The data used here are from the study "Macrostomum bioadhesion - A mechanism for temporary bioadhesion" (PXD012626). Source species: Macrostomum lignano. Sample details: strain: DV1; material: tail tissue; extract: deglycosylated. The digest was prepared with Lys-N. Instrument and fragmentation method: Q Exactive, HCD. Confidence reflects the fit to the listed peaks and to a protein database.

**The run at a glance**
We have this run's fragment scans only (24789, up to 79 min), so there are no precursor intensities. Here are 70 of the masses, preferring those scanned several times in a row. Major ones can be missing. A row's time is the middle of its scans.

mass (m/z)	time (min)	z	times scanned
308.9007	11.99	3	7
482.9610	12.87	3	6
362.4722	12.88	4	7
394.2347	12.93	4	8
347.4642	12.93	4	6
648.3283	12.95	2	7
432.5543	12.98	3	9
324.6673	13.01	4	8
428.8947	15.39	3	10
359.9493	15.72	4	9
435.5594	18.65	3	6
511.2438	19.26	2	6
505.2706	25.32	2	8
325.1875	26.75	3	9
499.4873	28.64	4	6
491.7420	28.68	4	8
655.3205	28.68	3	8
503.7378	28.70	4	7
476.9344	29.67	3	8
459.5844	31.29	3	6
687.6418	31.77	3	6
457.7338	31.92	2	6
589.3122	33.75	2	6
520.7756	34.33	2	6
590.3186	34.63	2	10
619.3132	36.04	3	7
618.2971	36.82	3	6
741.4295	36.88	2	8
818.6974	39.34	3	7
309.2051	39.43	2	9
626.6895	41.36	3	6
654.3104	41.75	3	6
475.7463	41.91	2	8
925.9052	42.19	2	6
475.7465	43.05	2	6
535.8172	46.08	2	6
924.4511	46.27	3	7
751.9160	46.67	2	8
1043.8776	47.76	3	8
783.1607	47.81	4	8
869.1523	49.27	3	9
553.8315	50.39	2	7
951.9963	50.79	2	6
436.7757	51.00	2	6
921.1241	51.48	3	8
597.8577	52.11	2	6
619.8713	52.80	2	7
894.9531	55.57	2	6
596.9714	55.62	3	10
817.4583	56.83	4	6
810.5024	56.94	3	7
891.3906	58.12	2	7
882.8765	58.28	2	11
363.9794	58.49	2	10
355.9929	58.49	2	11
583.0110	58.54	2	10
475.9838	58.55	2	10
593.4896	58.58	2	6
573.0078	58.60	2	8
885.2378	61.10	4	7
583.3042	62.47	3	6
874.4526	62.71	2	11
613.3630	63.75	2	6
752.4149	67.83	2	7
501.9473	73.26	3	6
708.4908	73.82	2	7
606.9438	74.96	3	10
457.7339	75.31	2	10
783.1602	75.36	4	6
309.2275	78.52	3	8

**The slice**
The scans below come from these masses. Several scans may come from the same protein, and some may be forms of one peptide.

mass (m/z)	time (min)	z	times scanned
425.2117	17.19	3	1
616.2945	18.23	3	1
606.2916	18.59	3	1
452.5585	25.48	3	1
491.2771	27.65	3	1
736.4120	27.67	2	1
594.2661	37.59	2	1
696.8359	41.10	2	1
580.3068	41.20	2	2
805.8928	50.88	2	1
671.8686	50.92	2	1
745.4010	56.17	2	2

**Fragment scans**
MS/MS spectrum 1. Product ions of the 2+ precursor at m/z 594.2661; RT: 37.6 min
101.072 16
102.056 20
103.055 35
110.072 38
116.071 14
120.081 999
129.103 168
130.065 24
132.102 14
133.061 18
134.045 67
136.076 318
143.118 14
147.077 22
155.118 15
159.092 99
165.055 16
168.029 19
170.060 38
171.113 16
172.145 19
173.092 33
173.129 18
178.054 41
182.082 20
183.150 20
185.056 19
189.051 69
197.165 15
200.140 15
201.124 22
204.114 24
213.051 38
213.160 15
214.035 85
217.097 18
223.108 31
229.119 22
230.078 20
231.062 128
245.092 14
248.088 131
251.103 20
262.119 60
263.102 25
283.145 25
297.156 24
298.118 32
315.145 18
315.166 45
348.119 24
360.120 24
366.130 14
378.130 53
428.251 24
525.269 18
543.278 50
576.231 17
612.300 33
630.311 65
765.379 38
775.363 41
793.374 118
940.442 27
Annotated peaks:
* 134.045 = y1
* 248.088 = y2
* 200.140 = b2
* 315.166 = b3
* 428.251 = b4
* 543.278 = b5
* 630.311 = b6
* 793.374 = b7
* 940.442 = b8
* 230.078 = y2-H2O
* 231.062 = y2-NH3
* 378.130 = y3-NH3
* 297.156 = b3-H2O
* 525.269 = b5-H2O
* 612.300 = b6-H2O
* 775.363 = b7-H2O
* 172.145 = a2
* 765.379 = a7
* 201.124 = int DL-CO
* 223.108 = int SY-CO
* 229.119 = int DL
* 251.103 = int SY
* 262.119 = int FN
* 348.119 = int DSY-H2O
* 366.130 = int DSY
* 120.081 = F immonium
* 136.076 = Y immonium
Peptide call: KADLDSYFND
Reliability: 0.99
Protein: Calnexin (BOX15_Mlig033895g1, A0A267H5K1)

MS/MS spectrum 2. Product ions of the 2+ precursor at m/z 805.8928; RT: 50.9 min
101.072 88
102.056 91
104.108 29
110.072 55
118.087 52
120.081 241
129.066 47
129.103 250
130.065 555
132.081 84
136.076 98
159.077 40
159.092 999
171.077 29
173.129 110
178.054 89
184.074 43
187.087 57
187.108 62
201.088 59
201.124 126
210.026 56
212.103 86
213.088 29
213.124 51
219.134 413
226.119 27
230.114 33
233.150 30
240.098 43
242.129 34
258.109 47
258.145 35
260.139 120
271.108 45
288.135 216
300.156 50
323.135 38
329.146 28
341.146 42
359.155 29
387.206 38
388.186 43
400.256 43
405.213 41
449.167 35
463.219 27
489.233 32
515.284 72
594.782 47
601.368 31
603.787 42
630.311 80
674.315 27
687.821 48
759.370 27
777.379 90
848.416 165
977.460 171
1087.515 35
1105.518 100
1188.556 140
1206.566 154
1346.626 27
Annotated peaks:
* 118.087 = y1
* 219.134 = y2
* 405.213 = y3
* 400.256 = b4
* 515.284 = b5
* 630.311 = b6
* 777.379 = b7
* 848.416 = b8
* 977.460 = b9
* 489.233 = b9 2+
* 1105.518 = b10
* 1206.566 = b11
* 603.787 = b11 2+
* 201.124 = y2-H2O
* 387.206 = y3-H2O
* 759.370 = b7-H2O
* 1087.515 = b10-H2O
* 1188.556 = b11-H2O
* 594.782 = b11-H2O 2+
* 687.821 = b12-H2O 2+
* 201.088 = int AE
* 212.103 = int QT-H2O
* 230.114 = int QT
* 240.098 = int EQ-H2O
* 258.109 = int EQ
* 260.139 = int TW-CO
* 288.135 = int TW
* 300.156 = int LAD
* 329.146 = int AEQ
* 341.146 = int EQT-H2O
* 359.155 = int EQT
* 449.167 = int ADDF
* 101.072 = Q immonium
* 102.056 = E immonium
* 120.081 = F immonium
* 159.092 = W immonium
Peptide call: KSLADDFAEQTWTV
Reliability: 0.99
Protein: Calnexin (BOX15_Mlig033895g1, A0A267H5K1)

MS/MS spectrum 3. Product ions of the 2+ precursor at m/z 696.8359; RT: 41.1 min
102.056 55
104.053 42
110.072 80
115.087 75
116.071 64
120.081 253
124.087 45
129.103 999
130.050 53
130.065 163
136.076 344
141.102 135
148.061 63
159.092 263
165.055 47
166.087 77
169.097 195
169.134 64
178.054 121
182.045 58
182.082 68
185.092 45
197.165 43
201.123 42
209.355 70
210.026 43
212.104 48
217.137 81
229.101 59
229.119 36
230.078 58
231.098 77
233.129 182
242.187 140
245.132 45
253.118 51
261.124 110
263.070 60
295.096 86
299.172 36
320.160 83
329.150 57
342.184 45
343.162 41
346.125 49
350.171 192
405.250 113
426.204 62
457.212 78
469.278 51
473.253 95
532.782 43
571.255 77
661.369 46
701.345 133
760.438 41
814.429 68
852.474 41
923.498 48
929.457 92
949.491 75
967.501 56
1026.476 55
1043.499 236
Annotated peaks:
* 182.082 = y1
* 253.118 = y2
* 350.171 = y3
* 473.253 = b4
* 701.345 = b6
* 814.429 = b7
* 929.457 = b8
* 1043.499 = b9
* 1026.476 = b9-NH3
* 342.184 = int PMI
* 343.162 = int IDN
* 457.212 = int PMID
* 571.255 = int PMIDN
* 104.053 = M immonium
* 136.076 = Y immonium
* 159.092 = W immonium
Peptide call: KWSAPMIDNPAY
Reliability: 0.99
Protein: Calnexin (BOX15_Mlig033895g1, A0A267H5K1)

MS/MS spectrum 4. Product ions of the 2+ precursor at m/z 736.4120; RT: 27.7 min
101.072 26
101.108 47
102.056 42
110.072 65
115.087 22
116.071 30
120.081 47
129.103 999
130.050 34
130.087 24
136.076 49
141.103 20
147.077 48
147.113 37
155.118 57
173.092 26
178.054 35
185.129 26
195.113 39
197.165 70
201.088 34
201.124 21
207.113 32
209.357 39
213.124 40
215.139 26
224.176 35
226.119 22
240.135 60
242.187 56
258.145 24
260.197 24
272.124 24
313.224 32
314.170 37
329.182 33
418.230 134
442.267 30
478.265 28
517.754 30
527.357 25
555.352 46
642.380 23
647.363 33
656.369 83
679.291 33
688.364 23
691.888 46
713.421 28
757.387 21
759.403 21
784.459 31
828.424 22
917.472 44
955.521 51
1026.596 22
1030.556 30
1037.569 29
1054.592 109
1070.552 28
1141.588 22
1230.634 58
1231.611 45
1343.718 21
Annotated peaks:
* 418.230 = y4
* 688.364 = y7
* 759.403 = y8
* 917.472 = y10
* 1030.556 = y11
* 1230.634 = y13
* 1343.718 = y14
* 242.187 = b2
* 313.224 = b3
* 442.267 = b4
* 555.352 = b5
* 642.380 = b6
* 713.421 = b7
* 784.459 = b8
* 955.521 = b10
* 478.265 = b10 2+
* 1054.592 = b11
* 656.369 = b13 2+
* 691.888 = b14 2+
* 272.124 = y3-H2O
* 1141.588 = y12-H2O
* 224.176 = b2-H2O
* 1037.569 = b11-NH3
* 647.363 = b13-H2O 2+
* 101.108 = a1
* 527.357 = a5
* 1026.596 = a11
* 314.170 = int LAE
* 329.182 = int KEA
* 102.056 = E immonium
Peptide call: KLAELSAANGVKEAA
Reliability: 0.99
Protein: Transmembrane 9 superfamily member (A0A1I8GDI3)

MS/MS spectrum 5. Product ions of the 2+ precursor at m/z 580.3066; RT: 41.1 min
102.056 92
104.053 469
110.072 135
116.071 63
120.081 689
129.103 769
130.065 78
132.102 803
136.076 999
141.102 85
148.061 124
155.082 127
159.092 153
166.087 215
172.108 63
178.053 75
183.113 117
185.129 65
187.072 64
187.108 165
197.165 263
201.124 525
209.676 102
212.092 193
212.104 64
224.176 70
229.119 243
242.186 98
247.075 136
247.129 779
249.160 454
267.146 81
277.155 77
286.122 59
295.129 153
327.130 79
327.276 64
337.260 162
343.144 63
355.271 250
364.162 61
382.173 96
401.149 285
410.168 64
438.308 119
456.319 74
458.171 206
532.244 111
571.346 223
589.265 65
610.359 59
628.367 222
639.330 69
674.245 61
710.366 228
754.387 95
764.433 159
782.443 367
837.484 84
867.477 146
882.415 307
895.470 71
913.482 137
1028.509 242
Annotated peaks:
* 132.102 = y1
* 247.129 = y2
* 532.244 = y5
* 589.265 = y6
* 242.186 = b2
* 355.271 = b3
* 456.319 = b4
* 571.346 = b5
* 628.367 = b6
* 782.443 = b8
* 913.482 = b9
* 1028.509 = b10
* 229.119 = y2-H2O
* 224.176 = b2-H2O
* 337.260 = b3-H2O
* 438.308 = b4-H2O
* 610.359 = b6-H2O
* 764.433 = b8-H2O
* 895.470 = b9-H2O
* 327.276 = a3
* 212.104 = int GPG
* 286.122 = int PGM
* 327.130 = int DGPG
* 343.144 = int GPGM
* 401.149 = int PGMD
* 104.053 = M immonium
Peptide call: KLLTDGPGMDL
Reliability: 0.99
Protein: Calnexin (BOX15_Mlig033895g1, A0A267H5K1)

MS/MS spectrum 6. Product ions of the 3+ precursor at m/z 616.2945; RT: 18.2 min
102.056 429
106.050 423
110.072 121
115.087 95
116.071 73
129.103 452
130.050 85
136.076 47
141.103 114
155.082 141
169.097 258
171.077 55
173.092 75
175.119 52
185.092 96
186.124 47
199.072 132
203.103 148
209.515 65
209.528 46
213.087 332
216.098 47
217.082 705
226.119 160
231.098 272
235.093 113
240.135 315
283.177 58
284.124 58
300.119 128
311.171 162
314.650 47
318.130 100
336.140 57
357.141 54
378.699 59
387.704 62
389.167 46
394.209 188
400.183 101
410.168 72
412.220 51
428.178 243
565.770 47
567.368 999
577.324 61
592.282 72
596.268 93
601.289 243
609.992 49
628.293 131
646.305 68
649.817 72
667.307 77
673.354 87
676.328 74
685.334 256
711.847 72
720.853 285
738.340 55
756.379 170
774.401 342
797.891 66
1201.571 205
Annotated peaks:
* 106.050 = y1
* 235.093 = y2
* 336.140 = y3
* 646.305 = y7
* 129.103 = b2 2+
* 673.354 = b6
* 774.401 = b7
* 387.704 = b7 2+
* 565.770 = b11 2+
* 1201.571 = b12
* 601.289 = b12 2+
* 649.817 = b13 2+
* 685.334 = b14 2+
* 720.853 = b15 2+
* 756.379 = b16 2+
* 217.082 = y2-H2O
* 318.130 = y3-H2O
* 389.167 = y4-H2O
* 628.293 = y7-H2O
* 378.699 = b7-H2O 2+
* 592.282 = b12-H2O 2+
* 676.328 = b14-H2O 2+
* 711.847 = b15-H2O 2+
* 797.891 = b17-H2O 2+
* 141.103 = int AP-CO
* 155.082 = int AT-H2O
* 169.097 = int AP
* 173.092 = int AT
* 185.092 = int PD-CO
* 203.103 = int TE-CO
* 213.087 = int PD
* 216.098 = int SGA
* 226.119 = int GAP
* 231.098 = int TE
* 240.135 = int APA
* 300.119 = int PDS
* 311.171 = int APAA
* 357.141 = int PDSG
* 412.220 = int PAAAT
* 428.178 = int PDSGA
* 102.056 = E immonium
Peptide call: KKTDEATPDSGAPAAATES
Reliability: 0.99
Protein: a variant or close relative of Calnexin (BOX15_Mlig033895g1, A0A267H5K1)

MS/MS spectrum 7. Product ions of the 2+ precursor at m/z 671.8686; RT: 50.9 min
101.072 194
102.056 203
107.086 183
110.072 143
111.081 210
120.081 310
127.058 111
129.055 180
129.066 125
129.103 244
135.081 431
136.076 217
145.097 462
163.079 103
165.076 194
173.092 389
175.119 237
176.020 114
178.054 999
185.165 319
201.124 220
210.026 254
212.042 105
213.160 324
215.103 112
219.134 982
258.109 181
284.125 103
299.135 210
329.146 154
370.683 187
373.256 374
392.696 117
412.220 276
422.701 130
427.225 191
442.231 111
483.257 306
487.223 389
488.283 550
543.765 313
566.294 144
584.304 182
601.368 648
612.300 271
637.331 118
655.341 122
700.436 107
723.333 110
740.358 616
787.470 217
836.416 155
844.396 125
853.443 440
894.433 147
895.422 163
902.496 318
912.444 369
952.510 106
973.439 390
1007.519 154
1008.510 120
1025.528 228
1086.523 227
Annotated peaks:
* 219.134 = y2
* 173.092 = b2
* 584.304 = b6
* 655.341 = b7
* 912.444 = b9
* 1025.528 = b10
* 201.124 = y2-H2O
* 566.294 = b6-H2O
* 637.331 = b7-H2O
* 894.433 = b9-H2O
* 895.422 = b9-NH3
* 1007.519 = b10-H2O
* 1008.510 = b10-NH3
* 145.097 = a2
* 299.135 = int PSN
* 329.146 = int AEQ
* 412.220 = int PSNL
* 442.231 = int LAEQ
* 483.257 = int PSNLA
* 612.300 = int PSNLAE
* 101.072 = Q immonium
* 102.056 = E immonium
Peptide call: TAPSNLAEQLVLS
Reliability: 0.99
Protein: Calnexin (BOX15_Mlig033895g1, A0A267H5K1)

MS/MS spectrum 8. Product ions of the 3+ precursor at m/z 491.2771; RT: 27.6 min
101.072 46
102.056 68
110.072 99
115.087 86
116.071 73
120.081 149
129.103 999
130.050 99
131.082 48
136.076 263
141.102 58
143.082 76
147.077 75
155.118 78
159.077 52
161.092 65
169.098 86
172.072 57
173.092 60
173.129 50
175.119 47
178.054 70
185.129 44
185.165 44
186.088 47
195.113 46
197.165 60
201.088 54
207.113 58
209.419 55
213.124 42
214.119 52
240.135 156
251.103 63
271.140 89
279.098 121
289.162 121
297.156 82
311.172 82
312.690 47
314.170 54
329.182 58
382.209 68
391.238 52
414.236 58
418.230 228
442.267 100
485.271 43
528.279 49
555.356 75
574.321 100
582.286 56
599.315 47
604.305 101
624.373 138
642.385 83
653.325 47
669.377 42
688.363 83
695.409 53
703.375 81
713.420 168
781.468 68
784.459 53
The same neutral mass as scan 4, in a different charge state and at about the same time. Recurring here: that scan's b4, b5, b6, b7, b8, y4 and y7.
Annotated peaks:
* 161.092 = y2
* 418.230 = y4
* 574.321 = y6
* 688.363 = y7
* 442.267 = b4
* 555.356 = b5
* 642.385 = b6
* 713.420 = b7
* 784.459 = b8
* 143.082 = y2-H2O
* 213.124 = b4-NH3 2+
* 624.373 = b6-H2O
* 312.690 = b6-H2O 2+
* 695.409 = b7-H2O
* 485.271 = parent-H2O 3+
* 271.140 = int NGV
* 311.172 = int KEA-H2O
* 314.170 = int LAE
* 329.182 = int KEA
* 414.236 = int GVKE
* 102.056 = E immonium
Peptide call: KLAELSAANGVKEAA
Reliability: 0.99
Protein: Transmembrane 9 superfamily member (A0A1I8GDI3)

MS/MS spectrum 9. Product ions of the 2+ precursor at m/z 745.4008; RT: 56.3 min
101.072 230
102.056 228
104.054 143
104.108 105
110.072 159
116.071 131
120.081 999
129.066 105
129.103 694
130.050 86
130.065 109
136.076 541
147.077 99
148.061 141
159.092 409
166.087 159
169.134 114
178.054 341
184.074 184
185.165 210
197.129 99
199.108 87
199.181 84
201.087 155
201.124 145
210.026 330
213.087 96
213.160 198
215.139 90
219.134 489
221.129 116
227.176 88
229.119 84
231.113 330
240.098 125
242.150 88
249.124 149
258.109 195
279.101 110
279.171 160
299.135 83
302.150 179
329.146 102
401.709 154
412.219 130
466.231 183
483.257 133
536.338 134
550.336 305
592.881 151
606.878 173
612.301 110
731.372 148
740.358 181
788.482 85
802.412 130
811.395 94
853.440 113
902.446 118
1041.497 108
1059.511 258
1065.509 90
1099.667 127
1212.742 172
Compared with scan 7, the neutral mass is about 147.06 Da heavier. The peaks in common include that scan's y2. Shifted by that mass: scan 7's b6 to 731.372 (b7 here), b7 to 802.412 (b8 here), b9 to 1059.511 (b10 here).
Annotated peaks:
* 219.134 = y2
* 249.124 = b2
* 731.372 = b7
* 802.412 = b8
* 1059.511 = b10
* 201.124 = y2-H2O
* 231.113 = b2-H2O
* 302.150 = b3-H2O
* 1041.497 = b10-H2O
* 221.129 = a2
* 299.135 = int PSN
* 329.146 = int AEQ
* 412.219 = int PSNL
* 483.257 = int PSNLA
* 612.301 = int PSNLAE
* 101.072 = Q immonium
* 102.056 = E immonium
* 120.081 = F immonium
Peptide call: FTAPSNLAEQLVLS
Reliability: 0.90
Protein: Calnexin (BOX15_Mlig033895g1, A0A267H5K1)

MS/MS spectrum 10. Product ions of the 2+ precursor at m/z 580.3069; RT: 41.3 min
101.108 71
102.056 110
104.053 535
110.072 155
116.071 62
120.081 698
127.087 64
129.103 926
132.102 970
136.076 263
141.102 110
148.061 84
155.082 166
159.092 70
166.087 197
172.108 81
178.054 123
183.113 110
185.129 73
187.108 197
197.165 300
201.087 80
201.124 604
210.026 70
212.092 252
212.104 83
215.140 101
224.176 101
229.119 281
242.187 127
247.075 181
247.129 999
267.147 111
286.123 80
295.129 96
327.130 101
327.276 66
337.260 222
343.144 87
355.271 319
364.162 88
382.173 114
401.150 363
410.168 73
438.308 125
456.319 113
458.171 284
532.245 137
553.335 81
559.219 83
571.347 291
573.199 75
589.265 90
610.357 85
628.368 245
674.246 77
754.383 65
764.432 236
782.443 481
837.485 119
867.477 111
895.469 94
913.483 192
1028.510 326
Same precursor as scan 5 and at about the same time. Recurring here: scan 5's b6, b8, b9, b10, y1, y2, y5 and y6.
Annotated peaks:
* 132.102 = y1
* 247.129 = y2
* 532.245 = y5
* 589.265 = y6
* 242.187 = b2
* 355.271 = b3
* 456.319 = b4
* 571.347 = b5
* 628.368 = b6
* 782.443 = b8
* 913.483 = b9
* 1028.510 = b10
* 229.119 = y2-H2O
* 224.176 = b2-H2O
* 337.260 = b3-H2O
* 438.308 = b4-H2O
* 553.335 = b5-H2O
* 610.357 = b6-H2O
* 764.432 = b8-H2O
* 895.469 = b9-H2O
* 101.108 = a1
* 327.276 = a3
* 127.087 = int GP-CO
* 155.082 = int GP
* 212.104 = int GPG
* 215.140 = int LT
* 247.075 = int MD
* 286.123 = int PGM
* 327.130 = int DGPG
* 343.144 = int GPGM
* 401.150 = int PGMD
* 104.053 = M immonium
Peptide call: KLLTDGPGMDL
Reliability: 0.99
Protein: Calnexin (BOX15_Mlig033895g1, A0A267H5K1)

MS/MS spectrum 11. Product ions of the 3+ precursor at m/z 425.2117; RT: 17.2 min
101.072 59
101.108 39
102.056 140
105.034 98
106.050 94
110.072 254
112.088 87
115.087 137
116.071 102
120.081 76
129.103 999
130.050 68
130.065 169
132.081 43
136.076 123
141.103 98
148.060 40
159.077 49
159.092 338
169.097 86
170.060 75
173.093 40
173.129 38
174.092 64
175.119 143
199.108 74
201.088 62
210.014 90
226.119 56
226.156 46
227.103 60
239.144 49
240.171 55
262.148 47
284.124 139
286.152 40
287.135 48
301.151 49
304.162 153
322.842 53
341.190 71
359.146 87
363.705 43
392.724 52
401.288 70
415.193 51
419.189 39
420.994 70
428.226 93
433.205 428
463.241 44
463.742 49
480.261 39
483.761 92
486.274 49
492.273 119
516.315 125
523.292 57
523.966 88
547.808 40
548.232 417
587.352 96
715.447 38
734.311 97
Annotated peaks:
* 148.060 = y1
* 304.162 = y2
* 433.205 = y3
* 548.232 = y4
* 734.311 = y5
* 129.103 = b2 2+
* 363.705 = b6 2+
* 130.050 = y1-H2O
* 286.152 = y2-H2O
* 287.135 = y2-NH3
* 415.193 = y3-H2O
* 359.146 = y5-NH3 2+
* 240.171 = b2-NH3
* 523.292 = b5-NH3
* 262.148 = b5-NH3 2+
* 101.108 = a1
* 141.103 = int PA-CO
* 169.097 = int PA
* 226.156 = int KP
* 284.124 = int PAD
* 102.056 = E immonium
* 112.088 = R-NH3 immonium
* 159.092 = W immonium
Peptide call: KKPADWDERE
Reliability: 0.99
Protein: Calnexin (BOX15_Mlig033895g1, A0A267H5K1)

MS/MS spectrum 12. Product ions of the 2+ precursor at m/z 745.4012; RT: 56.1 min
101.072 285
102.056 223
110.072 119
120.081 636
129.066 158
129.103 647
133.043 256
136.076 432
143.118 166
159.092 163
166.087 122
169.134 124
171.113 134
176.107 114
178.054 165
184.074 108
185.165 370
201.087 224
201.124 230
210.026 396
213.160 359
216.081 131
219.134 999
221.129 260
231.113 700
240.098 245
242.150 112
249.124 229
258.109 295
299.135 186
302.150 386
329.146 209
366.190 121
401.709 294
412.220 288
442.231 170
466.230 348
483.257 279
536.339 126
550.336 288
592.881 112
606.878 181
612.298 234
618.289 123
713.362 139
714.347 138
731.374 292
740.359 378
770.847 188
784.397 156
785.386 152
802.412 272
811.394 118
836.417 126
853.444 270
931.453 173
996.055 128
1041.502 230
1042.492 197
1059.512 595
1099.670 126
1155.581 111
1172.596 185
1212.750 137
The same precursor as scan 9 and at about the same time. The peaks in common include that scan's b2, b7, b8, b10 and y2.
Annotated peaks:
* 219.134 = y2
* 249.124 = b2
* 618.289 = b6
* 731.374 = b7
* 802.412 = b8
* 931.453 = b9
* 1059.512 = b10
* 1172.596 = b11
* 201.124 = y2-H2O
* 231.113 = b2-H2O
* 302.150 = b3-H2O
* 713.362 = b7-H2O
* 714.347 = b7-NH3
* 784.397 = b8-H2O
* 785.386 = b8-NH3
* 1041.502 = b10-H2O
* 1042.492 = b10-NH3
* 221.129 = a2
* 299.135 = int PSN
* 329.146 = int AEQ
* 412.220 = int PSNL
* 442.231 = int LAEQ
* 483.257 = int PSNLA
* 612.298 = int PSNLAE
* 101.072 = Q immonium
* 102.056 = E immonium
* 120.081 = F immonium
Peptide call: FTAPSNLAEQLVLS
Reliability: 0.99
Protein: Calnexin (BOX15_Mlig033895g1, A0A267H5K1)

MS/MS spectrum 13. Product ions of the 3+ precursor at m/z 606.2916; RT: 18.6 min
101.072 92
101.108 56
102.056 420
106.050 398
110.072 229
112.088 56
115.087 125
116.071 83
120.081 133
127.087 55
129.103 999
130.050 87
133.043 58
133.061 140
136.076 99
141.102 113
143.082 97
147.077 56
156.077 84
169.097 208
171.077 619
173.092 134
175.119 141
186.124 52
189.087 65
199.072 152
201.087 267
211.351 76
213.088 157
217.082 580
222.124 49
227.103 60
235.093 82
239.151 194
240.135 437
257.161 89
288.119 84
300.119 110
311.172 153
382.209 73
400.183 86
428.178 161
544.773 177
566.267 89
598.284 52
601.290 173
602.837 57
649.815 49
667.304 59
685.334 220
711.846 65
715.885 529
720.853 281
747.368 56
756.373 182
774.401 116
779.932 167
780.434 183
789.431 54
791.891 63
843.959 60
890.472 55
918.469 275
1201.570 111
Annotated peaks:
* 106.050 = y1
* 235.093 = y2
* 129.103 = b2 2+
* 774.401 = b7
* 1201.570 = b12
* 601.290 = b12 2+
* 649.815 = b13 2+
* 685.334 = b14 2+
* 720.853 = b15 2+
* 756.373 = b16 2+
* 791.891 = b17 2+
* 217.082 = y2-H2O
* 288.119 = y3-H2O
* 598.284 = y7-H2O
* 711.846 = b15-H2O 2+
* 747.368 = b16-H2O 2+
* 101.108 = a1
* 240.135 = int APA
* 300.119 = int PDS
* 311.172 = int APAA
* 382.209 = int PAAAA
* 428.178 = int PDSGA
* 102.056 = E immonium
Peptide call: KKTDEATPDSGAPAAAAES
Reliability: 0.99
Protein: Calnexin (BOX15_Mlig033895g1, A0A267H5K1)

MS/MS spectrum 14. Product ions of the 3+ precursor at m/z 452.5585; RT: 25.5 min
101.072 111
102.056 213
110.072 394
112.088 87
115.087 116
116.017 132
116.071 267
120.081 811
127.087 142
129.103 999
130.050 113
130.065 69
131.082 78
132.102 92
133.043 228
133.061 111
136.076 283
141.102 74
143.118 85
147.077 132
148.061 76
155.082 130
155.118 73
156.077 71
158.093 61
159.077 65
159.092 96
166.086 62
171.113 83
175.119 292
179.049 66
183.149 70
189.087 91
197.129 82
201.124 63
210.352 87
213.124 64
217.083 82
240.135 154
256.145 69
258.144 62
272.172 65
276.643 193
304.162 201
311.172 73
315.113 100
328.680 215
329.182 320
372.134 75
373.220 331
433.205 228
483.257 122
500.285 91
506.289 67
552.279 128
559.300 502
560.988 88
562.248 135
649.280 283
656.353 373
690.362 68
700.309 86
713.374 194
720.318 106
Annotated peaks:
* 116.071 = y1
* 272.172 = y2
* 373.220 = y3
* 559.300 = y4
* 656.353 = y5
* 328.680 = y5 2+
* 713.374 = y6
* 258.144 = b2
* 329.182 = b3
* 483.257 = b5
* 700.309 = b7
* 240.135 = b2-H2O
* 311.172 = b3-H2O
* 315.113 = int PGC[Carbamidomethyl]
* 372.134 = int PGC[Carbamidomethyl]G
* 102.056 = E immonium
* 112.088 = R-NH3 immonium
* 133.043 = C(cam) immonium
* 159.092 = W immonium
Peptide call: KEAPGC[Carbamidomethyl]GPWTRP
Reliability: 0.99
Protein: Calnexin (BOX15_Mlig033895g1, A0A267H5K1)

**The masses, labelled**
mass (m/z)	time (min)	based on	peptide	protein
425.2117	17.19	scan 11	KKPADWDERE	Calnexin (A0A267H5K1)
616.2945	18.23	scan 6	KKTDEATPDSGAPAAATES	a variant or close relative of Calnexin (A0A267H5K1)
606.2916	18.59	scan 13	KKTDEATPDSGAPAAAAES	Calnexin (A0A267H5K1)
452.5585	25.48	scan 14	KEAPGC[Carbamidomethyl]GPWTRP	Calnexin (A0A267H5K1)
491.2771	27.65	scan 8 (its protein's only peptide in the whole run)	KLAELSAANGVKEAA	Transmembrane 9 superfamily member (A0A1I8GDI3) (rests on one peptide)
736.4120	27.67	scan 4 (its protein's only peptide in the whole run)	KLAELSAANGVKEAA	Transmembrane 9 superfamily member (A0A1I8GDI3) (rests on one peptide)
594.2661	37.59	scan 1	KADLDSYFND	Calnexin (A0A267H5K1)
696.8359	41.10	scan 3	KWSAPMIDNPAY	Calnexin (A0A267H5K1)
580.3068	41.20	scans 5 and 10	KLLTDGPGMDL	Calnexin (A0A267H5K1)
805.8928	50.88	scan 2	KSLADDFAEQTWTV	Calnexin (A0A267H5K1)
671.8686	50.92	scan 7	TAPSNLAEQLVLS	Calnexin (A0A267H5K1)
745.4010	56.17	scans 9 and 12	FTAPSNLAEQLVLS	Calnexin (A0A267H5K1)

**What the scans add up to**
- Scans 1, 2, 3, 5, 6, 7, 9, 10, 11, 12, 13 and 14: 10 peptides of Calnexin (BOX15_Mlig033895g1, A0A267H5K1) or of its close relatives.